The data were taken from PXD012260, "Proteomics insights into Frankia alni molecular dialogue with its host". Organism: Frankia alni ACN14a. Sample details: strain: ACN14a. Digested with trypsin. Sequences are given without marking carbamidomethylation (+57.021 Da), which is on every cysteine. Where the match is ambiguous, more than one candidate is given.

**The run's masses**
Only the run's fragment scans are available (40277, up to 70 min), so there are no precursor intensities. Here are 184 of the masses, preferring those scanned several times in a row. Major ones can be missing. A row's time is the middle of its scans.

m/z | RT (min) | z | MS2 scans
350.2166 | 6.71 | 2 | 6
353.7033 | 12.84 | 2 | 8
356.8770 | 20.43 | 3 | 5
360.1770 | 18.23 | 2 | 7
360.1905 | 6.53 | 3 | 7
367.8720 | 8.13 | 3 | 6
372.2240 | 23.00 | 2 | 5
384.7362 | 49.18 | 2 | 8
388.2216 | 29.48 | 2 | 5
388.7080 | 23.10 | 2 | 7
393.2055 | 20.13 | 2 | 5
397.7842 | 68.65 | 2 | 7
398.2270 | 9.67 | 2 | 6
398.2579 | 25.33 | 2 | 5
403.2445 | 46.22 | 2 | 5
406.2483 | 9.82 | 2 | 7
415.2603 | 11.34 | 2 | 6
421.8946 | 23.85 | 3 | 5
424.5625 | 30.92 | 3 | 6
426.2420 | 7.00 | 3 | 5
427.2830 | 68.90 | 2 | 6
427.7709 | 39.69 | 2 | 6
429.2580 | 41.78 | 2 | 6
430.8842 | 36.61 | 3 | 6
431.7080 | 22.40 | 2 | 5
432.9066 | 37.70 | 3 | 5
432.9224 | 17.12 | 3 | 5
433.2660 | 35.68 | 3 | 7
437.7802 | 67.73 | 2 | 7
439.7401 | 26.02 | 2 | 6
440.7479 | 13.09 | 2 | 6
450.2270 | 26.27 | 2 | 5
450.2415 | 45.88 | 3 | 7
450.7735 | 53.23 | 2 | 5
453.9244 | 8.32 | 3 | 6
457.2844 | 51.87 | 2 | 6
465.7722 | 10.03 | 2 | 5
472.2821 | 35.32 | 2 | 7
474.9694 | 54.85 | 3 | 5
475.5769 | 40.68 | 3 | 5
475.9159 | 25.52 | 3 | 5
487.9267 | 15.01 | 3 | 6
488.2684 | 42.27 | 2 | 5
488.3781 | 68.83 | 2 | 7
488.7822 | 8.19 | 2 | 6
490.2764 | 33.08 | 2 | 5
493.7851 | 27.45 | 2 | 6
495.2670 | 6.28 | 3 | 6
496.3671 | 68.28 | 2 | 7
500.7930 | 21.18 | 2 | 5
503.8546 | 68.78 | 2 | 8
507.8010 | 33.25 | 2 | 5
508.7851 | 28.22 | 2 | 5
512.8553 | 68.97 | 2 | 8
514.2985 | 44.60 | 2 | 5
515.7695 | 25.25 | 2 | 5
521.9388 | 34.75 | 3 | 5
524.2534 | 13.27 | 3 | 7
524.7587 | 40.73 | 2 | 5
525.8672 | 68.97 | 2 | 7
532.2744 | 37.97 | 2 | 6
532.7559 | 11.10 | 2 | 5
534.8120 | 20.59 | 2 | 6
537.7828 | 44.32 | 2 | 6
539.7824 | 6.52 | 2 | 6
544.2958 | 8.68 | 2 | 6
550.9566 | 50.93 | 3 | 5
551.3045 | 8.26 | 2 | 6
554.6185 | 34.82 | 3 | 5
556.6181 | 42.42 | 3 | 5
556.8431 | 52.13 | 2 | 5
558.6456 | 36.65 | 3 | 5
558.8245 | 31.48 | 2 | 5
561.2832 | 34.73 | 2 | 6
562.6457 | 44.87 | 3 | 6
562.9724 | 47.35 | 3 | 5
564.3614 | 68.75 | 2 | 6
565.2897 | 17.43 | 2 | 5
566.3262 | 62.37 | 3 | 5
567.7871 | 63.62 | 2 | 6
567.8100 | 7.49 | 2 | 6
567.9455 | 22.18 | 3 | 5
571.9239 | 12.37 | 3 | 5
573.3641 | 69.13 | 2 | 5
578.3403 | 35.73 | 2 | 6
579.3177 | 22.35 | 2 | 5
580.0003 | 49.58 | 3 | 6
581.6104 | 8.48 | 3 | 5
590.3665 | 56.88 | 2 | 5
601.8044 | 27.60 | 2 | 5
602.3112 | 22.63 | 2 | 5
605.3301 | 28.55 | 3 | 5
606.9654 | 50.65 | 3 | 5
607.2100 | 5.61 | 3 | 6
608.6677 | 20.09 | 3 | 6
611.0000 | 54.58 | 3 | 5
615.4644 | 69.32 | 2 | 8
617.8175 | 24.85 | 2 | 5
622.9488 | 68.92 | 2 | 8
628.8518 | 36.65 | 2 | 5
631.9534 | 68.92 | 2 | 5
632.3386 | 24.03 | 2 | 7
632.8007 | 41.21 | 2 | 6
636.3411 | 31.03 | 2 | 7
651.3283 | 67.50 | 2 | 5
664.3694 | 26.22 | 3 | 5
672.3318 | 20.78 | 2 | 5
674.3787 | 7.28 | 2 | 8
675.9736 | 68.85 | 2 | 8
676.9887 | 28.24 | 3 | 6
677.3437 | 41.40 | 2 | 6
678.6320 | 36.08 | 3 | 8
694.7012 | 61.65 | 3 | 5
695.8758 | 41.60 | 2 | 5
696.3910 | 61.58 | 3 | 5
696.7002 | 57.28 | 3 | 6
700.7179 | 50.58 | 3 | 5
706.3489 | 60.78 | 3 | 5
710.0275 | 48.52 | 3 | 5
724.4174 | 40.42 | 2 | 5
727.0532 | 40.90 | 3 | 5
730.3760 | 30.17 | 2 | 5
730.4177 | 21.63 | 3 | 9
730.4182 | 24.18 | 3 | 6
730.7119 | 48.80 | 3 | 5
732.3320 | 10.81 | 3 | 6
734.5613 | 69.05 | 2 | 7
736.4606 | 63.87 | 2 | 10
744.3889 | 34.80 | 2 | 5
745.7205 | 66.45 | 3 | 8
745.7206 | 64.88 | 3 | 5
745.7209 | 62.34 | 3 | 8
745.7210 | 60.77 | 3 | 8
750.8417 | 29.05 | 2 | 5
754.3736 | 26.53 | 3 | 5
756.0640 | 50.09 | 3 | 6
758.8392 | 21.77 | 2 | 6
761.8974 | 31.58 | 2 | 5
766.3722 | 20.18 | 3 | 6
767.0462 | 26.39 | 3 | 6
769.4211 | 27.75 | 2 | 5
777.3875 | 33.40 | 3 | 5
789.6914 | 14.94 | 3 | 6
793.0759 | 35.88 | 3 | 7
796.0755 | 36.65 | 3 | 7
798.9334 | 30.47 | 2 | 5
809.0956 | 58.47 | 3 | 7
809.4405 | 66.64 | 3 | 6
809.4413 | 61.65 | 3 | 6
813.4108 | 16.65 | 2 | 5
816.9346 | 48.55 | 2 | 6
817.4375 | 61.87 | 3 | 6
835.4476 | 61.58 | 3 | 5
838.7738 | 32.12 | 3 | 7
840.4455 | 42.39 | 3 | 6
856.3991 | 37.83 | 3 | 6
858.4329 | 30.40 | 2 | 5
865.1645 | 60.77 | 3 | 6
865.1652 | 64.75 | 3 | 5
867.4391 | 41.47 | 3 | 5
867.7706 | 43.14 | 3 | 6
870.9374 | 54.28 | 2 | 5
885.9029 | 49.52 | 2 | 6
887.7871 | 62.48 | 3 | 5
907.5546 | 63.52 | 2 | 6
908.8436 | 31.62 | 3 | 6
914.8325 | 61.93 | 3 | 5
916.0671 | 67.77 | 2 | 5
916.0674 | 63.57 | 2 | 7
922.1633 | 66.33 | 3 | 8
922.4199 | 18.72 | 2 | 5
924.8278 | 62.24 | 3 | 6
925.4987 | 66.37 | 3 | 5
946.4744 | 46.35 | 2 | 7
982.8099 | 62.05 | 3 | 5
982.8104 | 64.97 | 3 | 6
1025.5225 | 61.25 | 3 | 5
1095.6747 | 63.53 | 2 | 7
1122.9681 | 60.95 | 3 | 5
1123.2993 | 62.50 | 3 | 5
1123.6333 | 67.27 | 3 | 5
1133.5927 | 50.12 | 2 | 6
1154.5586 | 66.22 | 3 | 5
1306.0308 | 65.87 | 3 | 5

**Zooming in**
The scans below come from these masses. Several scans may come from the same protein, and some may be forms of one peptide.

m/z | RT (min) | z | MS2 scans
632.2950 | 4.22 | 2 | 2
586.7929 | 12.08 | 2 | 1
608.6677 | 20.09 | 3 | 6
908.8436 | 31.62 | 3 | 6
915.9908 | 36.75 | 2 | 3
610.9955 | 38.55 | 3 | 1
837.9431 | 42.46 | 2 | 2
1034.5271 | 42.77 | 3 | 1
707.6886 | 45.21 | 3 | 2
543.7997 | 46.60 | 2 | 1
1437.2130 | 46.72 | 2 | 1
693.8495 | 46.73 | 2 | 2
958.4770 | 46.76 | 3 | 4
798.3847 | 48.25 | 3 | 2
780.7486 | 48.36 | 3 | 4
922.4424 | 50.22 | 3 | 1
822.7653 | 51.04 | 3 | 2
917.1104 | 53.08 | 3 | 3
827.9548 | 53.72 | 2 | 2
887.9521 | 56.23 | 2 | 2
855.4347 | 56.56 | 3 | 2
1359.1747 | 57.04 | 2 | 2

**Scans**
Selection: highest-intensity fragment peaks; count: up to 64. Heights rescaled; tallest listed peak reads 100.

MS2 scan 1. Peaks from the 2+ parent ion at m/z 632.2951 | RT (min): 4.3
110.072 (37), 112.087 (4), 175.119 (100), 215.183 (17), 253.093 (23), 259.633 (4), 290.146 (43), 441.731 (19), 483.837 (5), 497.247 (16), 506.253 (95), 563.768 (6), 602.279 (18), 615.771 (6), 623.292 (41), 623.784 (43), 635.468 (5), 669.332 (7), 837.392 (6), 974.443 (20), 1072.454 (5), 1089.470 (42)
Assignments: imm(H) (110.072) | imm(R-NH3) (112.087) | y1 (175.119) | b2 (253.093) | y2 (290.146) | y7^2 (441.731) | y8-H2O^2 (497.247) | y8^2 (506.253) | y9^2 (563.768) | parent-H2O^2 (623.292) | parent-NH3^2 (623.784) | y5 (669.332) | b8 (974.443) | b9-NH3 (1072.454) | b9 (1089.470)
Call: HDEGRHLEDR [0.99]
From: DSBA-like thioredoxin domain-containing protein (FRAAL2315, Q0RNC5)

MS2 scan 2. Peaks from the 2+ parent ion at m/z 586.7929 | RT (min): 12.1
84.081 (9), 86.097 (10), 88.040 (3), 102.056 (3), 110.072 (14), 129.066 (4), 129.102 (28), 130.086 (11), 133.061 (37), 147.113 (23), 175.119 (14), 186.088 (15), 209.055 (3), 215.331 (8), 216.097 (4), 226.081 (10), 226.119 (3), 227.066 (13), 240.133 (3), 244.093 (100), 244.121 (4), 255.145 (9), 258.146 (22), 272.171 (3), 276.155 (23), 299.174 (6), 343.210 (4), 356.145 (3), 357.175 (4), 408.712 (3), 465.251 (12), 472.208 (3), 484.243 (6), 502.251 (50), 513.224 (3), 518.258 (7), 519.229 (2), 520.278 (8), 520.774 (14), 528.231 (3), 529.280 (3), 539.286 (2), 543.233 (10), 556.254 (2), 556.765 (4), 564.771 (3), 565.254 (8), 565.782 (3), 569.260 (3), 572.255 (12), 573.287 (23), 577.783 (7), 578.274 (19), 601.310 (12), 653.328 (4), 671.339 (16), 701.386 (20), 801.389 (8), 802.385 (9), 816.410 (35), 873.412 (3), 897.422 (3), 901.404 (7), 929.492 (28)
Assignments: imm(K-NH3) (84.081) | imm(L/I) (86.097) | a1 (88.040) | imm(E) (102.056) | y1-H2O (129.102) | y1-NH3 (130.086) | y1 (147.113) | a2 (216.097) | b2-H2O (226.081) | b2-NH3 (227.066) | b2 (244.093) | y2-H2O (258.146) | y2 (276.155) | int. PEE (356.145) | b3 (357.175) | y7^2 (408.712) | y8^2 (465.251) | b4 (472.208) | y4-H2O (484.243) | y4 (502.251) | y9-H2O^2 (520.278) | y9-NH3^2 (520.774) | y9^2 (529.280) | y5-NH3 (556.254) | y5 (573.287) | parent-H2O^2 (577.783) | parent-NH3^2 (578.274) | b6-H2O (653.328) | b6 (671.339) | y6 (701.386) | y7 (816.410) | b8 (897.422) | y8 (929.492)
Call: DQIDKAPEEK [0.99]
From: Elongation factor Tu (tuf, Q0RRS3)

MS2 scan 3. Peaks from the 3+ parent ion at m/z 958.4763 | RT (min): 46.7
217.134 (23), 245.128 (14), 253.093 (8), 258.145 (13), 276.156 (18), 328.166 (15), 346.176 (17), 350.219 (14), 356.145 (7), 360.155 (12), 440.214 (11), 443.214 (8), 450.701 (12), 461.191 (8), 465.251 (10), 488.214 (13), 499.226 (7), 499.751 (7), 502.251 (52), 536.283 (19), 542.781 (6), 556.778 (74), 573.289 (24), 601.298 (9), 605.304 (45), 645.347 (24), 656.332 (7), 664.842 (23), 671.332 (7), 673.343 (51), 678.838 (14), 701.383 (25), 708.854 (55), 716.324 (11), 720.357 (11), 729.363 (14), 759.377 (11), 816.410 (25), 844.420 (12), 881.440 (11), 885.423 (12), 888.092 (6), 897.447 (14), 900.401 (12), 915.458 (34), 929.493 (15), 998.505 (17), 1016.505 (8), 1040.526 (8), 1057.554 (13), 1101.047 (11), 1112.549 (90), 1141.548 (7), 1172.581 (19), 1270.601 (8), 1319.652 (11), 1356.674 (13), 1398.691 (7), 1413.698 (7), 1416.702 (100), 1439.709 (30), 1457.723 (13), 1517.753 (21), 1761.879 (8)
Against scan 2, this peptide measures about 1700.84 Da heavier. Shared peaks include that scan's y2, y4, y5, y6, y7 and y8.
Assignments: int. PF-CO (217.134) | int. PF (245.128) | int. HD (253.093) | y2-H2O (258.145) | y2 (276.156) | b6-H2O^2 (328.166) | int. PFT (346.176) | b3 (350.219) | int. PEE (356.145) | int. PFD (360.155) | int. PDLN (440.214) | b8^2 (443.214) | int. HDAH (461.191) | b4 (465.251) | int. PFDQ (488.214) | y4 (502.251) | b5 (536.283) | b10^2 (556.778) | y5 (573.289) | int. PFDQI (601.298) | b11^2 (605.304) | a6 (645.347) | b6 (673.343) | b12^2 (678.838) | y6 (701.383) | y12^2 (708.854) | int. PFDQID (716.324) | b13-H2O^2 (720.357) | b13^2 (729.363) | y13^2 (759.377) | y7 (816.410) | y15^2 (881.440) | b8 (885.423) | y8 (929.493) | b9 (998.505) | y9-NH3 (1040.526) | y9 (1057.554) | y19^2 (1101.047) | b10 (1112.549) | y10 (1172.581) | y11 (1319.652) | b12 (1356.674) | y12-H2O (1398.691) | y12 (1416.702) | b13-H2O (1439.709) | b13 (1457.723) | y13 (1517.753) | y15 (1761.879)
Call: VLHDAHPDLNPFTPFDQIDKAPEEK [0.99]
From: Elongation factor Tu (tuf, Q0RRS3)

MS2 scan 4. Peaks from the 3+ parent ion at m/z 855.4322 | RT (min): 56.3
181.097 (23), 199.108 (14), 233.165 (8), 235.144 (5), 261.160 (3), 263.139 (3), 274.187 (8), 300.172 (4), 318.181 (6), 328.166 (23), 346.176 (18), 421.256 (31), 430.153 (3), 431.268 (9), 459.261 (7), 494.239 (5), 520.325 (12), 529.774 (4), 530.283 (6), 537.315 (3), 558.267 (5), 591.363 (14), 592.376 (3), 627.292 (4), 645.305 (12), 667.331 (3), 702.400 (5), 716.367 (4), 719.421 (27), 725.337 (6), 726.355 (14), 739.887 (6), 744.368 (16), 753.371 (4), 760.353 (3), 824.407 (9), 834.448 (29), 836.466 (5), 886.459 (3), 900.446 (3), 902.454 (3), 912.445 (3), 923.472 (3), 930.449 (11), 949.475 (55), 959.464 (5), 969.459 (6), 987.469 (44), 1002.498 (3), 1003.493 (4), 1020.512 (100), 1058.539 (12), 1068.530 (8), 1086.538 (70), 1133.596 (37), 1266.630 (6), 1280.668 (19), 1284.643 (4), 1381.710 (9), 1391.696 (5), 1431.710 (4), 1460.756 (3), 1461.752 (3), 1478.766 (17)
Assignments: int. PT-H2O (181.097) | int. PT (199.108) | int. FI-CO (233.165) | a2 (235.144) | int. FI (261.160) | b2 (263.139) | y2 (274.187) | int. AVF (318.181) | int. PTF-H2O (328.166) | int. PTF (346.176) | y3 (421.256) | int. PTFI (459.261) | b9^2 (494.239) | y4 (520.325) | b5 (558.267) | y5 (591.363) | b6-H2O (627.292) | b6 (645.305) | y6-NH3 (702.400) | y6 (719.421) | b7-H2O (726.355) | y13^2 (739.887) | b7 (744.368) | y7 (834.448) | y16-NH3^2 (902.454) | b8-H2O (912.445) | b8 (930.449) | y8 (949.475) | b9-H2O (969.459) | b9 (987.469) | y9-H2O (1002.498) | y9-NH3 (1003.493) | y9 (1020.512) | a10 (1058.539) | b10-H2O (1068.530) | b10 (1086.538) | y10 (1133.596) | b12-H2O (1266.630) | y11 (1280.668) | b12 (1284.643) | y12 (1381.710) | b13 (1431.710) | y13-H2O (1460.756) | y13-H2O M+1 (1461.752) | y13 (1478.766)
Call: YVASHSVWGVPTFIADDQAVFVR [0.99]
From: DSBA-like thioredoxin domain-containing protein (FRAAL2315, Q0RNC5)

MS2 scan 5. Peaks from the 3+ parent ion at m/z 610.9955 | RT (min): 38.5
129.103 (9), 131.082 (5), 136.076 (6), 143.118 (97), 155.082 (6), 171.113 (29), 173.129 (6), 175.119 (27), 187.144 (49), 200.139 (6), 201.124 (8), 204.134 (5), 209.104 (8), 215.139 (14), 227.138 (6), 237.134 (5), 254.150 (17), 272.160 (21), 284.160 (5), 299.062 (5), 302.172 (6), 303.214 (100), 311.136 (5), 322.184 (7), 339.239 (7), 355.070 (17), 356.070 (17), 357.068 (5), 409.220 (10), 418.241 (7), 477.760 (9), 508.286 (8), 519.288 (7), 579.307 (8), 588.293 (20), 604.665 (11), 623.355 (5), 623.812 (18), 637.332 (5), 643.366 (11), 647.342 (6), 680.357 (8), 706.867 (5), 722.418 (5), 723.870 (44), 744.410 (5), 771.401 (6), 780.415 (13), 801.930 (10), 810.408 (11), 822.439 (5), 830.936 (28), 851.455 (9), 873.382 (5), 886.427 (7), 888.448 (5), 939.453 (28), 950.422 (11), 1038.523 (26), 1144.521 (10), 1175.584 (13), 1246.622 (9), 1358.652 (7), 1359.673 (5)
Assignments: imm(Y) (136.076) | a2 (143.118) | b2 (171.113) | int. IS-CO (173.129) | y1 (175.119) | int. IT-CO (187.144) | int. IS (201.124) | int. AH (209.104) | int. IT (215.139) | int. HV (237.134) | b3-H2O (254.150) | b3 (272.160) | int. TIS-H2O (284.160) | int. TIS (302.172) | y2 (303.214) | int. SIAH (409.220) | y3 (418.241) | y4 (519.288) | y9^2 (588.293) | y10^2 (623.812) | y5 (647.342) | y11^2 (680.357) | y12^2 (723.870) | y13-H2O^2 (771.401) | y13^2 (780.415) | y6 (810.408) | y14^2 (830.936) | y7 (939.453) | y8 (1038.523) | y9 (1175.584) | y10 (1246.622)
Call: GITISIAHVEYQTDKR [0.99]
From: Elongation factor Tu (tuf, Q0RRS3)

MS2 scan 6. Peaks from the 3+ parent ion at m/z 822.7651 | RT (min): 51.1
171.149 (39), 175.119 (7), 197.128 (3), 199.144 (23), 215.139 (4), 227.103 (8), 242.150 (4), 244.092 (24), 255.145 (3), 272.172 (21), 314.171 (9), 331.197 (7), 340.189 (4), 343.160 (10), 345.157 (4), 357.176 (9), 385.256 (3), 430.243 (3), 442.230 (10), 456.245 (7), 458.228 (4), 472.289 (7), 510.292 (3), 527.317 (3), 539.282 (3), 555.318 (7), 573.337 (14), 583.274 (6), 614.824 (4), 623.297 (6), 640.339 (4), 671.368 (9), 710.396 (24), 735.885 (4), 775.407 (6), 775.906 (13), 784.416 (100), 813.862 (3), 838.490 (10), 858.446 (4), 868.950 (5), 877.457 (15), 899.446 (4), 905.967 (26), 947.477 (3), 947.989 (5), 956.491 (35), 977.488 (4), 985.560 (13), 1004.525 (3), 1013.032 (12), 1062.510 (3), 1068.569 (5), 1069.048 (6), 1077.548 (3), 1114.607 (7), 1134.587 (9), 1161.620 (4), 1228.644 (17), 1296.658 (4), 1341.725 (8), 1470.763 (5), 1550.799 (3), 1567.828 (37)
Assignments: a2 (171.149) | y1 (175.119) | int. LT-H2O (197.128) | b2 (199.144) | int. LT (215.139) | int. PE (227.103) | int. QL (242.150) | int. DQ (244.092) | y2-NH3 (255.145) | y2 (272.172) | b3 (314.171) | int. PEL (340.189) | int. VDQ (343.160) | int. TGW (345.157) | int. DQL (357.176) | y3 (385.256) | b4 (442.230) | int. VDQL (456.245) | int. DQLT (458.228) | y4 (472.289) | a5 (527.317) | b5 (555.318) | y5 (573.337) | int. PELNE (583.274) | y10^2 (614.824) | y11^2 (671.368) | y6 (710.396) | y12^2 (735.885) | y13-H2O^2 (775.407) | y13-NH3^2 (775.906) | y13^2 (784.416) | y7 (838.490) | y14-NH3^2 (868.950) | y14^2 (877.457) | y15^2 (905.967) | b16^2 (947.477) | y16^2 (956.491) | y8 (985.560) | y17-NH3^2 (1004.525) | y17^2 (1013.032) | y9 (1114.607) | y10 (1228.644) | y11 (1341.725) | y12 (1470.763) | y13-NH3 (1550.799) | y13 (1567.828)
Call: VVDQLTGWPELNEFKHTSIPR [0.99]
From: DSBA-like thioredoxin domain-containing protein (FRAAL2315, Q0RNC5)

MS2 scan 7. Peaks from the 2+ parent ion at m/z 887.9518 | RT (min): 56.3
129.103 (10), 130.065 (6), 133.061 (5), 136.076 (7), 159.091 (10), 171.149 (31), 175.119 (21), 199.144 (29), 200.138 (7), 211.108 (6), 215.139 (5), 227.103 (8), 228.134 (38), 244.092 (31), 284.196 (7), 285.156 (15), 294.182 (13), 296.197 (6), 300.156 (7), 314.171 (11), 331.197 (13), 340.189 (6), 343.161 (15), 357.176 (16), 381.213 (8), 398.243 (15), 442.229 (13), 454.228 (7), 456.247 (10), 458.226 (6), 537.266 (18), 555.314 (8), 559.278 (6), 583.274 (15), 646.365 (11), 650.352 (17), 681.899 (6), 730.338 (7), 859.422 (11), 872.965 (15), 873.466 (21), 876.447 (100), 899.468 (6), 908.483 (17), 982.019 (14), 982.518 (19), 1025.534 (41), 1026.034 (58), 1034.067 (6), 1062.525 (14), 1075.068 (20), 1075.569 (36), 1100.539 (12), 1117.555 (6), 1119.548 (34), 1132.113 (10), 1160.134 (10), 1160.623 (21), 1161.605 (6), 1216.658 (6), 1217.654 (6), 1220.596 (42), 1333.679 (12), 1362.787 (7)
Against scan 6, the neutral mass is about 691.38 Da lighter. Shared peaks include scan 6's b2, b3, b4 and b5. Shifted by that mass: that scan's y8 to 294.182 (y2 here), y10 to 537.266 (y4 here), y11 to 650.352 (y5 here), y13 to 876.447 (y7 here).
Assignments: y1-H2O (129.103) | imm(W) (159.091) | a2 (171.149) | b2 (199.144) | y2 (294.182) | b3 (314.171) | int. PEL (340.189) | int. VDQ (343.161) | int. DQL (357.176) | b4 (442.229) | int. PELN (454.228) | int. VDQL (456.247) | int. DQLT (458.226) | y4 (537.266) | b5 (555.314) | int. PELNE (583.274) | y5 (650.352) | int. PELNEF (730.338) | y7-NH3 (859.422) | y7 (876.447) | b8 (899.468) | y8 (1062.525) | y9 (1119.548) | y10 (1220.596) | y11 (1333.679)
Call: VVDQLTGWPELNEFK [0.99]
From: DSBA-like thioredoxin domain-containing protein (FRAAL2315, Q0RNC5)

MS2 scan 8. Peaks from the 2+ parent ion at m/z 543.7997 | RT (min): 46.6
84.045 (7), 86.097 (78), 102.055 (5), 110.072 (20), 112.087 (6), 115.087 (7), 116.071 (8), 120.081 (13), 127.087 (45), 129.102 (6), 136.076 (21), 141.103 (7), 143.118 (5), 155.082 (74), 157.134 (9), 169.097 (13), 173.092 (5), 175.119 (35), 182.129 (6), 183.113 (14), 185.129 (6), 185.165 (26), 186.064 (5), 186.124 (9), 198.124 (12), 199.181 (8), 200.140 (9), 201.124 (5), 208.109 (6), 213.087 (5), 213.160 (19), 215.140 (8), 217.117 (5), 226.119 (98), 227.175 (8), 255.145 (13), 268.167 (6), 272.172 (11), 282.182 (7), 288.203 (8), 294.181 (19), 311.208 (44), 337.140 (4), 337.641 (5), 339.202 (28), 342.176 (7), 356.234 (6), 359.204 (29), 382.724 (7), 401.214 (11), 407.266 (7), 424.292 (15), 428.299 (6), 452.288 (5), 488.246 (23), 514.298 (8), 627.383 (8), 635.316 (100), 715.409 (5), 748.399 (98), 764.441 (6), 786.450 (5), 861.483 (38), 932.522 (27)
Assignments: imm(E-H2O) (84.045) | imm(L/I) (86.097) | imm(E) (102.055) | imm(R-NH3) (112.087) | imm(F) (120.081) | a2 (127.087) | int. PA-CO (141.103) | b2 (155.082) | int. AL-CO (157.134) | int. PA (169.097) | y1 (175.119) | int. AL (185.129) | a3 (198.124) | int. LL-CO (199.181) | b3-H2O (208.109) | b3 (226.119) | int. LL (227.175) | y2-NH3 (255.145) | y2 (272.172) | int. PAL (282.182) | a4 (311.208) | b4 (339.202) | y3-NH3 (342.176) | y3 (359.204) | a5 (424.292) | b5 (452.288) | y4 (488.246) | y5 (635.316) | y6 (748.399) | y7 (861.483) | y8 (932.522)
Call: GPALLFESPR [0.99]
From: 3-polyprenyl-4-hydroxybenzoate decarboxylase (ubiD, Q0RRZ4)

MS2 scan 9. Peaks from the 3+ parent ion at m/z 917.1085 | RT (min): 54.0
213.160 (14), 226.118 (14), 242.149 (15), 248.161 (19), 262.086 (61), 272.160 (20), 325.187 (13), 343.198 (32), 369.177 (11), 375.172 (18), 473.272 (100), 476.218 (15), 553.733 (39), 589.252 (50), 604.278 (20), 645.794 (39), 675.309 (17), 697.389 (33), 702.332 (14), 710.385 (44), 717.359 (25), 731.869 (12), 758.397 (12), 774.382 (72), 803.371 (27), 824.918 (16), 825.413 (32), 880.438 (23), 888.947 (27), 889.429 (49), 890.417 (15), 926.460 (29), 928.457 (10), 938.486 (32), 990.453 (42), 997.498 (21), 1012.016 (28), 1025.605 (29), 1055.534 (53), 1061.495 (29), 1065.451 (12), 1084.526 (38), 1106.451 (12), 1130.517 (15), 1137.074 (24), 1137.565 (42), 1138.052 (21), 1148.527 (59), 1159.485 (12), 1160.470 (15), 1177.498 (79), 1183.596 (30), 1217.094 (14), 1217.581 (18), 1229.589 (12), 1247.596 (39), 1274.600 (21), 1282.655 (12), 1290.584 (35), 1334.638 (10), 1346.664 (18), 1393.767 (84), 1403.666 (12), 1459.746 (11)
Assignments: int. LV (213.160) | int. PQ (226.118) | int. GAI (242.149) | y2 (248.161) | b2 (262.086) | b3 (375.172) | y4 (473.272) | b4 (476.218) | b6 (604.278) | b7 (675.309) | y7-CH4SO (710.385) | y6 (717.359) | y7 (774.382) | b8 (803.371) | y8-CH4SO (825.413) | y9-CH4SO (926.460) | y9 (990.453) | y10-CH4SO (997.498) | y10 (1061.495) | y11-CH4SO (1084.526) | b11 (1106.451) | y11-H2O (1130.517) | y23^2 (1137.565) | y11 (1148.527) | b12-H2O (1159.485) | b12-NH3 (1160.470) | b12 (1177.498) | y12-CH4SO (1183.596) | y12-H2O (1229.589) | y12 (1247.596) | b13 (1290.584) | y13 (1346.664) | b14 (1403.666) | y14 (1459.746)
Call: NM(+15.99)ITGAAQMDGAILVVSATDGPM(+15.99)PQTK [0.99]
From: Elongation factor Tu (tuf, Q0RRS3)
Probable second peptide in the scan: SLAAVPGVDPASLGTAPLAK (2+, m/z 918.02): b3 (272.160) | b4 (343.198) | y11 (1025.605) | y15 (1393.767)

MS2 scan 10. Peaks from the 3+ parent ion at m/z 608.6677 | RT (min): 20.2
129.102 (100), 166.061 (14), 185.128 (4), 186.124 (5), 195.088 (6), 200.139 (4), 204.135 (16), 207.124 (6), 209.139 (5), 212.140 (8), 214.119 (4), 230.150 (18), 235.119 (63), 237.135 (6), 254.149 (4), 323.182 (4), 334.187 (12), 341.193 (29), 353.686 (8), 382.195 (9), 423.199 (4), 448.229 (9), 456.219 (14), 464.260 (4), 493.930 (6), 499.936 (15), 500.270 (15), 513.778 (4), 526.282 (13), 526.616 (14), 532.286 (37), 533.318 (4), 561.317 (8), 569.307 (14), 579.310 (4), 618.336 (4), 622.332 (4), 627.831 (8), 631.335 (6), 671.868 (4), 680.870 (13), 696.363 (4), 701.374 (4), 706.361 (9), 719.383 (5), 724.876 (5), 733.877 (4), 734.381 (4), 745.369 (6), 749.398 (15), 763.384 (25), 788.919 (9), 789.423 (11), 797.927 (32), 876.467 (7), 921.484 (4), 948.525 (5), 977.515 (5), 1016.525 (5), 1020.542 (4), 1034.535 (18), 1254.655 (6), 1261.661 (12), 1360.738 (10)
Assignments: y1-H2O (129.102) | y2-H2O (186.124) | int. GH (195.088) | y2 (204.135) | int. PH-CO (207.124) | int. HV-CO (209.139) | b2-H2O (212.140) | int. VN (214.119) | b2 (230.150) | int. PH (235.119) | int. HV (237.135) | y3-H2O (323.182) | int. PHV (334.187) | y3 (341.193) | y6^2 (353.686) | y7^2 (382.195) | int. GHID (423.199) | int. PHVN (448.229) | y4 (456.219) | b4 (464.260) | y14^3 (499.936) | y14^3 M+1 (500.270) | y15^3 (532.286) | int. PHVNI (561.317) | y5 (569.307) | int. PHVNIG (618.336) | y12-H2O^2 (622.332) | y12^2 (631.335) | y13-H2O^2 (671.868) | y13^2 (680.870) | y6 (706.361) | y7-H2O (745.369) | y14^2 (749.398) | y7 (763.384) | y15-H2O^2 (788.919) | y15-H2O^2 M+1 (789.423) | y15^2 (797.927) | y8 (876.467) | b9 (948.525) | y9 (977.515) | y10-H2O (1016.525) | y10 (1034.535) | y12 (1261.661) | y13 (1360.738)
Call: TKPHVNIGTIGHIDHGK [0.99]
From: Elongation factor Tu (tuf, Q0RRS3)

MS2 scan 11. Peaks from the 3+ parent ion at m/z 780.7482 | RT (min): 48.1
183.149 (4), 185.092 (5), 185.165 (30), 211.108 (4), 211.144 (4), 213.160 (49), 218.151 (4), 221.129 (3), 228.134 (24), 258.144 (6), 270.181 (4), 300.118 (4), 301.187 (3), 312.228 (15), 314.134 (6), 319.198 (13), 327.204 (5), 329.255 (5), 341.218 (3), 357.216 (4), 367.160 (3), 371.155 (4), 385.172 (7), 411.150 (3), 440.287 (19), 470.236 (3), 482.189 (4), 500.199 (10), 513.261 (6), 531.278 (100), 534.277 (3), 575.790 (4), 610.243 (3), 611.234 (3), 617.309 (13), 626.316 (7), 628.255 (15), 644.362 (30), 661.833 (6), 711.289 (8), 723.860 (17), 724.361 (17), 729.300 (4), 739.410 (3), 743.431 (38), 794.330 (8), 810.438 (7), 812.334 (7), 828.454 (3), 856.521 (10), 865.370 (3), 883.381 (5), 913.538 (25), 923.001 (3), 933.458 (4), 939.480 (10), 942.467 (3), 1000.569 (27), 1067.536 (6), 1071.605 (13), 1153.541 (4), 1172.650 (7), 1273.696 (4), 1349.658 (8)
Assignments: int. IP-CO (183.149) | int. PS (185.092) | a2 (185.165) | int. IP (211.144) | b2 (213.160) | y2 (218.151) | int. VQ (228.134) | int. SGI (258.144) | int. GIV (270.181) | int. PSD (300.118) | y3-H2O (301.187) | b3 (312.228) | int. PDT (314.134) | y3 (319.198) | int. VVQ (327.204) | int. SGIV (357.216) | int. PSDA (371.155) | int. PDTA (385.172) | b4 (440.287) | int. PSDAE (500.199) | y5 (531.278) | int. PSDAEQ (628.255) | y6 (644.362) | y7 (743.431) | b8 (810.438) | y8 (856.521) | y9 (913.538) | b9 (939.480) | y19-NH3^2 (942.467) | y10 (1000.569) | b10 (1067.536) | y11 (1071.605) | y12 (1172.650) | y13 (1273.696)
Call: IVVQPSDAEQTTASGIVIPDTAK [0.99]
From: Co-chaperonin GroES (groS, Q0RRM0)

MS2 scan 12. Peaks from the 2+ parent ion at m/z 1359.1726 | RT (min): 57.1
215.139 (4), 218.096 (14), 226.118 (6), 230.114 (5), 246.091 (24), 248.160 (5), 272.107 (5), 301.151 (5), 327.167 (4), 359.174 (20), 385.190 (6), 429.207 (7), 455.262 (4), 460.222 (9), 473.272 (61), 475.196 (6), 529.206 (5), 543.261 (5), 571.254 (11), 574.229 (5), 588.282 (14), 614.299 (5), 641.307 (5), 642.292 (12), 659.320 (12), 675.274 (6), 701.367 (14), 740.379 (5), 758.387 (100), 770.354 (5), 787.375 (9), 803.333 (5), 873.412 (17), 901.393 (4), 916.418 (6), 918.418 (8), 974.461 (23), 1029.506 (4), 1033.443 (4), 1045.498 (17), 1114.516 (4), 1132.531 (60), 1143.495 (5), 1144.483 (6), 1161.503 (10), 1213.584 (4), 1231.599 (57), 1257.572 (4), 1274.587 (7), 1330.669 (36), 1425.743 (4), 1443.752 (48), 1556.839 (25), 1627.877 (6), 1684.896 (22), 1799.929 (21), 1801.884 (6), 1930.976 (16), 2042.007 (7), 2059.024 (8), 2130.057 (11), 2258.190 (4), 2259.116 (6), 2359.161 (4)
Assignments: int. IT (215.139) | a2 (218.096) | int. PQ (226.118) | int. QT (230.114) | b2 (246.091) | y2 (248.160) | int. TGAA (301.151) | int. PQT (327.167) | b3 (359.174) | y4-H2O (455.262) | b4 (460.222) | y4 (473.272) | b6-NH3 (571.254) | b6 (588.282) | b7-H2O (641.307) | b7-NH3 (642.292) | b7 (659.320) | y6 (701.367) | y7-H2O (740.379) | y7 (758.387) | b8-NH3 (770.354) | b8 (787.375) | y8 (873.412) | b9-NH3 (901.393) | b9 (918.418) | y9 (974.461) | b10 (1033.443) | y10 (1045.498) | y11-H2O (1114.516) | y11 (1132.531) | b12-H2O (1143.495) | b12-NH3 (1144.483) | b12 (1161.503) | y12-H2O (1213.584) | y12 (1231.599) | b13 (1274.587) | y13 (1330.669) | y14-H2O (1425.743) | y14 (1443.752) | y15 (1556.839) | y16 (1627.877) | y17 (1684.896) | y18 (1799.929) | y19 (1930.976) | y20-NH3 (2042.007) | y20 (2059.024) | y21 (2130.057) | y24 (2359.161)
Call: NMITGAAQMDGAILVVSATDGPMPQTK [0.99]
From: Elongation factor Tu (tuf, Q0RRS3)

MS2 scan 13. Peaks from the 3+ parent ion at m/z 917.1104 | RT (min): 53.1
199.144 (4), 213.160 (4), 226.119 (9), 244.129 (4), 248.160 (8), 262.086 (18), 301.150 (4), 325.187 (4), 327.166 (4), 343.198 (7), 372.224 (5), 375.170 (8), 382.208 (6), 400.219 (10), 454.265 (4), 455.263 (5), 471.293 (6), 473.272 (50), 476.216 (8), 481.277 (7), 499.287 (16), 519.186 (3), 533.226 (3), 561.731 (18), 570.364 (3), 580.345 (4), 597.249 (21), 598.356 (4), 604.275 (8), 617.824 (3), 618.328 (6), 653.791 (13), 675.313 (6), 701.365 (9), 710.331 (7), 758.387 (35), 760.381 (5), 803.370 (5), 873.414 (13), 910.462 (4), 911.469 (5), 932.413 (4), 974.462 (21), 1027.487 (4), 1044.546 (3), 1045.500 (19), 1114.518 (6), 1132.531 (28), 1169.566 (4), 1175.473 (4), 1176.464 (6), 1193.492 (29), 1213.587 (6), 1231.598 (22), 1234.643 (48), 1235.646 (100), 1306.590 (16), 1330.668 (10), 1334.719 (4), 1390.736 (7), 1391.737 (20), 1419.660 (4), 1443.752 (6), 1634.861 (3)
The same precursor as scan 9. A modification may sit on another residue here, which would move the fragments between the two sites. The peaks in common include that scan's b2, b3, b4, b6, b7, b8, y2 and y4.
Assignments: int. VV (199.144) | int. LV (213.160) | int. PQ (226.119) | y2 (248.160) | b2 (262.086) | int. TGAA (301.150) | int. PQT (327.166) | int. ITGA (343.198) | b3 (375.170) | y4-H2O (455.263) | y4 (473.272) | b4 (476.216) | b6 (604.275) | b7 (675.313) | y6 (701.365) | y7 (758.387) | b8 (803.370) | y8 (873.414) | y9 (974.462) | y10-H2O (1027.487) | y10 (1045.500) | y11-H2O (1114.518) | y11 (1132.531) | b12-H2O (1175.473) | b12-NH3 (1176.464) | b12 (1193.492) | y12-H2O (1213.587) | y12 (1231.598) | y13 (1330.668) | b14 (1419.660) | y14 (1443.752)
Call: NM(+15.99)ITGAAQM(+15.99)DGAILVVSATDGPMPQTK [0.99]
From: Elongation factor Tu (tuf, Q0RRS3)

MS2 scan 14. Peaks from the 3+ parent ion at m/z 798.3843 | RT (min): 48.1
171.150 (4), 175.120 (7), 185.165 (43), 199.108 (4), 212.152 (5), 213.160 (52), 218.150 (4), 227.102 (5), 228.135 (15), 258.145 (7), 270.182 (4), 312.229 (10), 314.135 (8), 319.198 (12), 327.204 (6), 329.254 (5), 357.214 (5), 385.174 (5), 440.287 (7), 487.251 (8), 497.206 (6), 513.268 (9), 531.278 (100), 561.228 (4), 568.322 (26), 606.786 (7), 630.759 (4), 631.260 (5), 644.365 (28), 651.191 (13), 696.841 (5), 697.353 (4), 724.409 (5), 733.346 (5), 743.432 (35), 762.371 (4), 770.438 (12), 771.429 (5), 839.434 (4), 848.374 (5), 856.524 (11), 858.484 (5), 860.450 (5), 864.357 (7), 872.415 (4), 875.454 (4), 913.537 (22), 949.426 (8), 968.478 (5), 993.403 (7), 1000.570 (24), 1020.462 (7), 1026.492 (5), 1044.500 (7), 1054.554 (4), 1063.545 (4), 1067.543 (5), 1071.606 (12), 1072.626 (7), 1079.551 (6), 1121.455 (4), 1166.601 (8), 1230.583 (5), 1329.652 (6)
Compared with scan 11, this peptide measures about 52.91 Da heavier. The peaks in common include that scan's y2, y3, y5, y6, y7, y9, y10 and y11.
Assignments: a2 (185.165) | b2 (213.160) | y2 (218.150) | int. VQ (228.135) | int. SGI (258.145) | int. GIV (270.182) | b3 (312.229) | int. PDT (314.135) | y3 (319.198) | int. VVQ (327.204) | int. SGIV (357.214) | int. PDTA (385.174) | b4 (440.287) | y5-H2O (513.268) | y5 (531.278) | y6 (644.365) | y7 (743.432) | y9 (913.537) | y10 (1000.570) | y11 (1071.606)
Call: IVVQPSDAEQTTASGIVIPDTAK, carrying an iron(III) ion in place of three protons (+52.911 Da) at an undetermined site [0.90]
From: Co-chaperonin GroES (groS, Q0RRM0)

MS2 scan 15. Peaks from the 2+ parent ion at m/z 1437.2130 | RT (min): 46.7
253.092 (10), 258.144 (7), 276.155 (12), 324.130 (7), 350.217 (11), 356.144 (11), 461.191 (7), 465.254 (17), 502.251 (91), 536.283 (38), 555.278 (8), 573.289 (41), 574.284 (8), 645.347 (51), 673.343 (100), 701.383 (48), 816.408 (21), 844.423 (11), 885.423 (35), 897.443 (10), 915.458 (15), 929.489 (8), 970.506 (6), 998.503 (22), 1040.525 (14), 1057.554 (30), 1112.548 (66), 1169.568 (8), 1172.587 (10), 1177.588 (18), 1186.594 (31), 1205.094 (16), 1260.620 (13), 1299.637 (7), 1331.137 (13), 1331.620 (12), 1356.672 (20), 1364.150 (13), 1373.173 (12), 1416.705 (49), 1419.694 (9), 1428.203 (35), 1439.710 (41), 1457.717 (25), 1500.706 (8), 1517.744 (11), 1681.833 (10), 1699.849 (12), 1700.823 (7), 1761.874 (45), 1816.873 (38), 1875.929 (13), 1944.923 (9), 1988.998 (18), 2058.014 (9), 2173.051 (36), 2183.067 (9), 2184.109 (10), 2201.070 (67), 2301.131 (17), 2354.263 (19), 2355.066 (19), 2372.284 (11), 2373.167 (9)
Same neutral mass as scan 3, at another charge and at about the same time. Recurring here: that scan's y6, y7, y8, y9, y10, y12, y13 and y15.
Assignments: int. HD (253.092) | y2-H2O (258.144) | y2 (276.155) | int. HDA (324.130) | b3 (350.217) | int. PEE (356.144) | int. HDAH (461.191) | y4 (502.251) | b5 (536.283) | y5-H2O (555.278) | y5 (573.289) | a6 (645.347) | b6 (673.343) | y6 (701.383) | y7 (816.408) | b8 (885.423) | y8 (929.489) | a9 (970.506) | b9 (998.503) | y9-NH3 (1040.525) | y9 (1057.554) | b10 (1112.548) | y20^2 (1169.568) | y10 (1172.587) | b21-H2O^2 (1177.588) | b21^2 (1186.594) | y21^2 (1205.094) | b23^2 (1299.637) | y23^2 (1331.137) | b12 (1356.672) | b24^2 (1364.150) | y12 (1416.705) | parent-H2O^2 (1428.203) | b13-H2O (1439.710) | b13 (1457.717) | y13-NH3 (1500.706) | y13 (1517.744) | y15 (1761.874) | b16 (1816.873) | y16 (1875.929) | b17 (1944.923) | y17 (1988.998) | b18 (2058.014) | b19 (2173.051) | y19-H2O (2183.067) | y19 (2201.070) | b20 (2301.131)
Call: VLHDAHPDLNPFTPFDQIDKAPEEK [0.99]
From: Elongation factor Tu (tuf, Q0RRS3)

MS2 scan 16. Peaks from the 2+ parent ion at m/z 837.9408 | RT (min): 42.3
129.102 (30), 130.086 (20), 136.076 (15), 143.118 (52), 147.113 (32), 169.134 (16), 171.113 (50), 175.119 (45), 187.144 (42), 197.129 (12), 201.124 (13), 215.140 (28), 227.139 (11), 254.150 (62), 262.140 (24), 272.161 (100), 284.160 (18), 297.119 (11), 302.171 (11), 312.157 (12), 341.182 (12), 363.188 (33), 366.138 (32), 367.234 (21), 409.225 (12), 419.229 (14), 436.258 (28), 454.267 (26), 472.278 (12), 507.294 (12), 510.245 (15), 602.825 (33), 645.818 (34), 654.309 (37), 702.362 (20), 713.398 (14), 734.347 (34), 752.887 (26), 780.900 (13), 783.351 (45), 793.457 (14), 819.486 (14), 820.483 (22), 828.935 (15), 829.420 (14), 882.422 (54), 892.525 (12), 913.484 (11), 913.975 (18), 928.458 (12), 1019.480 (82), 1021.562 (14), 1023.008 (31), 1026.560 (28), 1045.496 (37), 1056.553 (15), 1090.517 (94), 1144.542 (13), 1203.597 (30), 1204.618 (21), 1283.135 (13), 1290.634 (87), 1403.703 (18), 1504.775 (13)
Compared with scan 5, this peptide measures about 156.10 Da lighter. The peaks in common include that scan's b2 and b3. Shifted by that mass: scan 5's y2 to 147.113 (y1 here), y3 to 262.140 (y2 here), y4 to 363.188 (y3 here), y6 to 654.309 (y5 here), y7 to 783.351 (y6 here).
Assignments: y1-H2O (129.102) | y1-NH3 (130.086) | imm(Y) (136.076) | a2 (143.118) | y1 (147.113) | b2 (171.113) | int. IT-CO (187.144) | int. IT-H2O (197.129) | int. IS (201.124) | int. IT (215.140) | b3-H2O (254.150) | y2 (262.140) | b3 (272.161) | int. TIS-H2O (284.160) | int. TIS (302.171) | y3 (363.188) | b4-H2O (367.234) | b5-H2O (454.267) | b5 (472.278) | y8^2 (510.245) | y11^2 (645.818) | y5 (654.309) | y12^2 (702.362) | y13^2 (752.887) | y6 (783.351) | b8 (793.457) | parent-H2O^2 (828.935) | parent-NH3^2 (829.420) | y7 (882.422) | b9 (892.525) | y8 (1019.480) | b10 (1021.562) | y9 (1090.517) | y10 (1203.597) | y11 (1290.634) | y13 (1504.775)
Call: GITISIAHVEYQTDK [0.99]
From: Elongation factor Tu (tuf, Q0RRS3)

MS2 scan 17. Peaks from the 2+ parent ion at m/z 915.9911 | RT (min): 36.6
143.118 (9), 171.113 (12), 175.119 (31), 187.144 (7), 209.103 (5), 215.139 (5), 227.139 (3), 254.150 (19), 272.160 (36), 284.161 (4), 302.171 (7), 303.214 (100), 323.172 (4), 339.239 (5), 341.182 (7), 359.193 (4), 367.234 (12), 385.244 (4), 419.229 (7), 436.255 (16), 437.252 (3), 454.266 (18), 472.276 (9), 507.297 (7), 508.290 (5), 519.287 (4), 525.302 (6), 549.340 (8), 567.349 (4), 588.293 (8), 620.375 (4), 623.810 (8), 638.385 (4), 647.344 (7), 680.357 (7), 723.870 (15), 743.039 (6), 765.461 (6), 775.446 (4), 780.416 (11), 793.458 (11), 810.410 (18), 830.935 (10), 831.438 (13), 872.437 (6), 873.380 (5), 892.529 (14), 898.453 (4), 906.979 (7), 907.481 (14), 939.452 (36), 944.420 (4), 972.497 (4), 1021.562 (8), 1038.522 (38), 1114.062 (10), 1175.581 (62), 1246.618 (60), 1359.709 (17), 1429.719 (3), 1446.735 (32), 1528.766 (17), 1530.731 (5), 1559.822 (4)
Same neutral mass as scan 5, in a different charge state, but 2 min earlier. The peaks in common include scan 5's y9, y9^2, y10, y10^2, y11^2, y12^2, y13^2 and y14^2.
Assignments: a2 (143.118) | b2 (171.113) | y1 (175.119) | int. IT-CO (187.144) | int. AH (209.103) | int. IT (215.139) | b3-H2O (254.150) | b3 (272.160) | int. TIS-H2O (284.161) | int. TIS (302.171) | y2 (303.214) | b4-H2O (367.234) | b4 (385.244) | b5-H2O (454.266) | b5 (472.276) | y4 (519.287) | b6-H2O (567.349) | y9^2 (588.293) | y10^2 (623.810) | b7-H2O (638.385) | y5 (647.344) | y11^2 (680.357) | y12^2 (723.870) | a8 (765.461) | b8-H2O (775.446) | y13^2 (780.416) | b8 (793.458) | y6 (810.410) | y14^2 (830.935) | y14^2 M+1 (831.438) | b9 (892.529) | parent-H2O^2 (906.979) | parent-NH3^2 (907.481) | y7 (939.452) | b10 (1021.562) | y8 (1038.522) | y9 (1175.581) | y10 (1246.618) | y11 (1359.709) | y12-NH3 (1429.719) | y12 (1446.735) | b14 (1528.766) | y13 (1559.822)
Call: GITISIAHVEYQTDKR [0.99]
From: Elongation factor Tu (tuf, Q0RRS3)

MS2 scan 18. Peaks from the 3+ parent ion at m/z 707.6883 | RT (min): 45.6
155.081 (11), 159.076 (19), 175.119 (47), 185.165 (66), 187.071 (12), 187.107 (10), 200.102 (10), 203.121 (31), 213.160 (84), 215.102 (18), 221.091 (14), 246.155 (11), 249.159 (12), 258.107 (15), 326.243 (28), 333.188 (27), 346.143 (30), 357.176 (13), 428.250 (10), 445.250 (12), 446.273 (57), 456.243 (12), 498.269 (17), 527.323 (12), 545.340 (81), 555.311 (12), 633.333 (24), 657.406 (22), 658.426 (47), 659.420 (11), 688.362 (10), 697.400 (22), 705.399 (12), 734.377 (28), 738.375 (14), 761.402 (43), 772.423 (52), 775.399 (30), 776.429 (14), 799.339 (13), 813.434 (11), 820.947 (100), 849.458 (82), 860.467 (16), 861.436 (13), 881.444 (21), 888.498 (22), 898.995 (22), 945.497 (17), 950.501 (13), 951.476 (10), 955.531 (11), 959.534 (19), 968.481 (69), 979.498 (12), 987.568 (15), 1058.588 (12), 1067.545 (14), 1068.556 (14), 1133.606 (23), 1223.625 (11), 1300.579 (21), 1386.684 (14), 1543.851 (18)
Assignments: y1 (175.119) | b2 (221.091) | y2 (246.155) | int. LVL (326.243) | y3 (333.188) | y4 (446.273) | y5 (545.340) | y6 (658.426) | y18^2 (979.498) | y11 (1223.625) | b12 (1300.579) | y12 (1386.684)
Call: YGGTEVKYSGEEYLVLSAR [0.99]
From: Co-chaperonin GroES (groS, Q0RRM0)
Probable second peptide in the scan: VDMVSFTGSTGVGR (2+, m/z 706.85): b2 (215.102) | b3 (346.143) | y7 (633.333) | y8 (734.377) | y9 (881.444) | y10 (968.481) | y11 (1067.545)

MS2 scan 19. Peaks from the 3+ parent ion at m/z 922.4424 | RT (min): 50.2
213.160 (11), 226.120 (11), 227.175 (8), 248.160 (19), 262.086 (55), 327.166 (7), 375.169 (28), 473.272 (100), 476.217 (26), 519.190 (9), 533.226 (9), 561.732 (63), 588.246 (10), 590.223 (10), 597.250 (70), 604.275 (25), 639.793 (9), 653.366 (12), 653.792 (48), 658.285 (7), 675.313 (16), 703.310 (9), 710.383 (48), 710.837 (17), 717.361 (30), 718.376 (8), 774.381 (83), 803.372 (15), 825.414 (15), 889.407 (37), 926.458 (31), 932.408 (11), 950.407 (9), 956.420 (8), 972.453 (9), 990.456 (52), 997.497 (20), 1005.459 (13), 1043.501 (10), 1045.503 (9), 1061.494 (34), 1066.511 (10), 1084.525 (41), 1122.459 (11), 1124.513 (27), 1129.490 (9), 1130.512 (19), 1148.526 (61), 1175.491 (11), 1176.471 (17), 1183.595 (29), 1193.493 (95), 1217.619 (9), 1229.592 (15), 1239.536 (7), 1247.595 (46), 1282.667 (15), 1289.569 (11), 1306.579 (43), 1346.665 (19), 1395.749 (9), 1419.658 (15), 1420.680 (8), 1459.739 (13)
Assignments: int. LV (213.160) | int. PQ (226.120) | int. IL (227.175) | y2 (248.160) | int. PQT (327.166) | y4 (473.272) | y6-CH4SO (653.366) | y7-CH4SO (710.383) | y6 (717.361) | y7 (774.381) | y8-CH4SO (825.414) | y8 (889.407) | y9-CH4SO (926.458) | b9 (950.407) | y9-H2O (972.453) | y9 (990.456) | y10-CH4SO (997.497) | y10 (1061.494) | y11-CH4SO (1084.525) | b11 (1122.459) | y11-H2O (1130.512) | y11 (1148.526) | b12-H2O (1175.491) | b12-NH3 (1176.471) | y12-CH4SO (1183.595) | b12 (1193.493) | y12-H2O (1229.592) | y12 (1247.595) | y13-CH4SO (1282.667) | b13 (1306.579) | y13 (1346.665) | y14-CH4SO (1395.749) | b14 (1419.658) | y14 (1459.739)
Call: NMITGAAQM(+31.99)DGAILVVSATDGPM(+15.99)PQTK [0.45]; alternatively NM(+31.99)ITGAAQMDGAILVVSATDGPM(+15.99)PQTK [0.40]
From: Elongation factor Tu (tuf, Q0RRS3)

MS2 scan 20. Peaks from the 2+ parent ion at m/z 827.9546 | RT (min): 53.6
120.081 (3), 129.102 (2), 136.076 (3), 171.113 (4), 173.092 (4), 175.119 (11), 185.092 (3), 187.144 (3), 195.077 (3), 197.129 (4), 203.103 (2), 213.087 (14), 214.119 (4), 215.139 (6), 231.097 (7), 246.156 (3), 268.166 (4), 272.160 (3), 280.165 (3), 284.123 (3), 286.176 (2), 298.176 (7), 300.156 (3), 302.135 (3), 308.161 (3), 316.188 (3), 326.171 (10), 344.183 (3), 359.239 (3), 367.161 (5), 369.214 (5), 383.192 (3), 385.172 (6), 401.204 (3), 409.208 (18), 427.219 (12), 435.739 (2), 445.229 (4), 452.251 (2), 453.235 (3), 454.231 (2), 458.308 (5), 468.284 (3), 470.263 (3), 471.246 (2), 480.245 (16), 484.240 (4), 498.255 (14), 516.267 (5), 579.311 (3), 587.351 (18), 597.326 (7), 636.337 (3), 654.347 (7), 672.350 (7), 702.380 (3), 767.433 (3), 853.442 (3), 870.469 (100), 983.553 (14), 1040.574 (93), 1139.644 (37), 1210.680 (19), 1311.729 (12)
Assignments: int. AV (171.113) | int. TA (173.092) | y1 (175.119) | int. TL-CO (187.144) | int. TL-H2O (197.129) | a2 (203.103) | b2-H2O (213.087) | int. TL (215.139) | b2 (231.097) | y2 (246.156) | int. GLP (268.166) | int. TAV (272.160) | int. PAD (284.123) | int. LTA (286.176) | a3 (316.188) | b3-H2O (326.171) | b3 (344.183) | y3 (359.239) | b4-H2O (427.219) | y8^2 (435.739) | b4 (445.229) | y4 (458.308) | b5-H2O (498.255) | b5 (516.267) | y5 (587.351) | b6-H2O (597.326) | b7-H2O (654.347) | y6 (702.380) | b8-H2O (767.433) | y8-NH3 (853.442) | y8 (870.469) | y9 (983.553) | y10 (1040.574) | y11 (1139.644) | y12 (1210.680) | y13 (1311.729)
Call: ETLTAVGLPADEVLAR [0.99]
From: DSBA-like thioredoxin domain-containing protein (FRAAL2315, Q0RNC5)

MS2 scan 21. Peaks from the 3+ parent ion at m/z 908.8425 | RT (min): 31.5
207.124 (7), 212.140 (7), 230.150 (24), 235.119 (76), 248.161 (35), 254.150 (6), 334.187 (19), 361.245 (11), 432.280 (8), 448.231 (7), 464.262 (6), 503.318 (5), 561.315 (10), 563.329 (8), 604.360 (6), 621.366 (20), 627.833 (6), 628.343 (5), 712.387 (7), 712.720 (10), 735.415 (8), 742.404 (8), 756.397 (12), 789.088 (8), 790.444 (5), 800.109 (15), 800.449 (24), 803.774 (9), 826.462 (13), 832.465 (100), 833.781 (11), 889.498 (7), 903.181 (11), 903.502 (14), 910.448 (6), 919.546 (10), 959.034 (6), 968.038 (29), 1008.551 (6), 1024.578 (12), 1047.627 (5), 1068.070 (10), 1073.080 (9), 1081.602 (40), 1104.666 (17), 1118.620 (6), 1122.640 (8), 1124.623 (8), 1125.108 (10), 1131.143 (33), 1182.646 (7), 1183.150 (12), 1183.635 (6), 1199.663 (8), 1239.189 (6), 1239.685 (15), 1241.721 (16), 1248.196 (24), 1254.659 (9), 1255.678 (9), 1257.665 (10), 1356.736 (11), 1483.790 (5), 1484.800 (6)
Relative to scan 10, the neutral mass is about 900.52 Da heavier. Shared peaks include scan 10's b2 and b4. Shifted by that mass, divided by the ion's charge: that scan's y2 to 1104.666 (y11 here), y3 to 1241.721 (y12 here), y4 to 1356.736 (y13 here), y7^2 to 832.465 (y16^2 here), y12^2 to 1081.602 (y21^2 here).
Assignments: int. PH-CO (207.124) | b2-H2O (212.140) | b2 (230.150) | int. PH (235.119) | y2 (248.161) | int. PHV (334.187) | y3 (361.245) | y4 (432.280) | int. PHVN (448.231) | b4 (464.262) | y5 (503.318) | int. PHVNI (561.315) | b5 (563.329) | y6 (604.360) | y12^2 (621.366) | b12^2 (628.343) | y14^2 (735.415) | b14^2 (742.404) | b7 (790.444) | y23^3 (800.109) | y23^3 M+1 (800.449) | y16^2 (832.465) | parent-NH3^3 (903.181) | b17^2 (903.502) | y9 (919.546) | y19-H2O^2 (959.034) | y19^2 (968.038) | y20^2 (1024.578) | y10 (1047.627) | y21-NH3^2 (1073.080) | y21^2 (1081.602) | y11 (1104.666) | b11 (1118.620) | y22-NH3^2 (1122.640) | y22^2 (1131.143) | b23^2 (1182.646) | b23^2 M+1 (1183.150) | y23^2 (1199.663) | b24^2 (1239.189) | y24-NH3^2 (1239.685) | y12 (1241.721) | y24^2 (1248.196) | b12 (1255.678) | y13 (1356.736) | b14 (1483.790) | b14 M+1 (1484.800)
Call: TKPHVNIGTIGHIDHGKTTLTAAITK [0.99]
From: Elongation factor Tu (tuf, Q0RRS3)

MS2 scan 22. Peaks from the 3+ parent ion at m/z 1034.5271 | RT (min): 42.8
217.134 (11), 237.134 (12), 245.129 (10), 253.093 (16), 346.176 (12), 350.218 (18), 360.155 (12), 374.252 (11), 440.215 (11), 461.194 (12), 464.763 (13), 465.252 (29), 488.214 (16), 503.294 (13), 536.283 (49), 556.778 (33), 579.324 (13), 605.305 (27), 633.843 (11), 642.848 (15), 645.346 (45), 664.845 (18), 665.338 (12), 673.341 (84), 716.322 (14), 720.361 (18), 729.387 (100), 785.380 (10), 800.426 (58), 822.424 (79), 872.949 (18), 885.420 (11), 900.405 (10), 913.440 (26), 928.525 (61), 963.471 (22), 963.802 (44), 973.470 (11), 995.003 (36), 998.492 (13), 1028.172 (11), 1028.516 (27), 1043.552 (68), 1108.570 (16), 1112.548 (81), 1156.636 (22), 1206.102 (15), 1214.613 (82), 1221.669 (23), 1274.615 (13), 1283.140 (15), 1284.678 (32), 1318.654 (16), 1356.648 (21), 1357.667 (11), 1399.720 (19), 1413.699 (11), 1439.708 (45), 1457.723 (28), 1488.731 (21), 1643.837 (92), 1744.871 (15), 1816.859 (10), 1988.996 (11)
Assignments: int. PF-CO (217.134) | int. PF (245.129) | int. HD (253.093) | int. PFT (346.176) | b3 (350.218) | int. PFD (360.155) | y3 (374.252) | int. PDLN (440.215) | y8^2 (464.763) | b4 (465.252) | int. PFDQ (488.214) | y4 (503.294) | b5 (536.283) | b10^2 (556.778) | b11^2 (605.305) | y11-H2O^2 (633.843) | y11^2 (642.848) | a6 (645.346) | b6 (673.341) | int. PFDQID (716.322) | b13-H2O^2 (720.361) | y6 (729.387) | y7 (800.426) | y14^2 (822.424) | y15^2 (872.949) | b8 (885.420) | y8 (928.525) | y25^3 (963.471) | y25^3 M+1 (963.802) | y17^2 (995.003) | b9 (998.492) | parent-H2O^3 (1028.172) | parent-NH3^3 (1028.516) | y9 (1043.552) | y19^2 (1108.570) | b10 (1112.548) | y10 (1156.636) | y21-NH3^2 (1206.102) | y21^2 (1214.613) | y22-NH3^2 (1274.615) | y22^2 (1283.140) | y11 (1284.678) | y23^2 (1318.654) | y12 (1399.720) | b13-H2O (1439.708) | b13 (1457.723) | y14 (1643.837) | y15 (1744.871) | b16 (1816.859) | y17 (1988.996)
Call: VLHDAHPDLNPFTPFDQIDKAPEEKAR picked at isotope +1 [0.99]
From: Elongation factor Tu (tuf, Q0RRS3)

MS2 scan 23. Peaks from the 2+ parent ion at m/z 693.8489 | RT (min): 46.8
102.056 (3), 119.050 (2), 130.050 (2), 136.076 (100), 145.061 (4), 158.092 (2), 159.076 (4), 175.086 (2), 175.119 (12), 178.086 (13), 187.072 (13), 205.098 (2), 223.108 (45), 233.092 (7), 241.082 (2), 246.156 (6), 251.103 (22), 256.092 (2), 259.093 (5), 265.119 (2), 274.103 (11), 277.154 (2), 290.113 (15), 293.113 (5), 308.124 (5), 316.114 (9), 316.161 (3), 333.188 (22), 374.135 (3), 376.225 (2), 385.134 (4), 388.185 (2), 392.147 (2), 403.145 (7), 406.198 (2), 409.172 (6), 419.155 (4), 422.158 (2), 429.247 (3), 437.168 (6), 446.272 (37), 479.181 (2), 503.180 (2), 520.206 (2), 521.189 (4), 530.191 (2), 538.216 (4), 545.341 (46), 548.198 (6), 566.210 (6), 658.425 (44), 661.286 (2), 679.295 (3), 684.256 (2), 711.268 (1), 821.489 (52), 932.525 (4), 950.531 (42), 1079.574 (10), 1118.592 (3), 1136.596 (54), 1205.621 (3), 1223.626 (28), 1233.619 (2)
Compared with scan 18, this peptide measures about 734.36 Da lighter. Shared peaks include that scan's y1, y2, y3, y4, y5, y6 and y11. Moved by the same mass: scan 18's b12 to 566.210 (b5 here).
Assignments: imm(E) (102.056) | imm(Y) (136.076) | int. SG (145.061) | y1-NH3 (158.092) | int. SA (159.076) | y1 (175.119) | int. GE (187.072) | a2 (223.108) | b2-H2O (233.092) | int. EE-H2O (241.082) | y2 (246.156) | b2 (251.103) | int. SGE-H2O (256.092) | int. EE (259.093) | int. EY-CO (265.119) | int. SGE (274.103) | int. YL (277.154) | b3-H2O (290.113) | int. EY (293.113) | b3 (308.124) | int. GEE (316.114) | y3-NH3 (316.161) | y3 (333.188) | int. YLV (376.225) | int. EYL-H2O (388.185) | int. SGEE (403.145) | int. EYL (406.198) | a4 (409.172) | b4-H2O (419.155) | int. EEY (422.158) | y4-NH3 (429.247) | b4 (437.168) | y4 (446.272) | int. GEEY (479.181) | a5 (538.216) | y5 (545.341) | b5-H2O (548.198) | b5 (566.210) | y6 (658.425) | b6-H2O (711.268) | y7 (821.489) | y8-H2O (932.525) | y8 (950.531) | y9 (1079.574) | y10-H2O (1118.592) | y10 (1136.596) | y11-H2O (1205.621) | y11 (1223.626)
Call: YSGEEYLVLSAR [0.99]
From: Co-chaperonin GroES (groS, Q0RRM0)

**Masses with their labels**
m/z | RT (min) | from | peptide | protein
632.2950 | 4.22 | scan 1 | HDEGRHLEDR | DSBA-like thioredoxin domain-containing protein (Q0RNC5)
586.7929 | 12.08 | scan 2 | DQIDKAPEEK | tuf
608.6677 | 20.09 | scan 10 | TKPHVNIGTIGHIDHGK | tuf
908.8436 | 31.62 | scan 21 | TKPHVNIGTIGHIDHGKTTLTAAITK | tuf
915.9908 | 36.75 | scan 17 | GITISIAHVEYQTDKR | tuf
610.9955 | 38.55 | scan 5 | GITISIAHVEYQTDKR | tuf
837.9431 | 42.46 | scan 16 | GITISIAHVEYQTDK | tuf
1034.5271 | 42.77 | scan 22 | VLHDAHPDLNPFTPFDQIDKAPEEKAR picked at isotope +1 | tuf
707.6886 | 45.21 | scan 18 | YGGTEVKYSGEEYLVLSAR | groS
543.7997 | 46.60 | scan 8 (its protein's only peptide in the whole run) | GPALLFESPR | ubiD (rests on one peptide)
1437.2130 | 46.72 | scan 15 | VLHDAHPDLNPFTPFDQIDKAPEEK | tuf
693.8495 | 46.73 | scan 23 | YSGEEYLVLSAR | groS
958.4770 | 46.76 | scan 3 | VLHDAHPDLNPFTPFDQIDKAPEEK | tuf
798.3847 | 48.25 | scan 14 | IVVQPSDAEQTTASGIVIPDTAK with an iron(III) ion in place of three protons (+52.911 Da); the site is not settled | groS
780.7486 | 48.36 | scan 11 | IVVQPSDAEQTTASGIVIPDTAK | groS
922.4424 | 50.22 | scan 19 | NMITGAAQM(+31.99)DGAILVVSATDGPM(+15.99)PQTK (site uncertain) | tuf
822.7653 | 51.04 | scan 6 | VVDQLTGWPELNEFKHTSIPR | DSBA-like thioredoxin domain-containing protein (Q0RNC5)
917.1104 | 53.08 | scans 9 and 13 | NM(+15.99)ITGAAQMDGAILVVSATDGPM(+15.99)PQTK | tuf
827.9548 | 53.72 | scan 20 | ETLTAVGLPADEVLAR | DSBA-like thioredoxin domain-containing protein (Q0RNC5)
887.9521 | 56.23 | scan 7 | VVDQLTGWPELNEFK | DSBA-like thioredoxin domain-containing protein (Q0RNC5)
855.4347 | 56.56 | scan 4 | YVASHSVWGVPTFIADDQAVFVR | DSBA-like thioredoxin domain-containing protein (Q0RNC5)
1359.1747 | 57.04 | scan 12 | NMITGAAQMDGAILVVSATDGPMPQTK | tuf

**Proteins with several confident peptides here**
- Scans 1, 4, 6, 7 and 20: 5 peptides of DSBA-like thioredoxin domain-containing protein (FRAAL2315, Q0RNC5). These scans cover residues 104-113, 118-133, 149-171 and 192-212 of its 212 residues.
- Scans 2, 3, 5, 9, 10, 12, 13, 15, 16, 17, 19, 21 and 22: 8 peptides of Elongation factor Tu (tuf, Q0RRS3). These scans cover residues 9-77 and 93-119 of its 397 residues.
- Scans 11, 14, 18 and 23: 3 peptides of Co-chaperonin GroES (groS, Q0RRM0). These scans cover residues 16-38 and 75-93 of its 101 residues.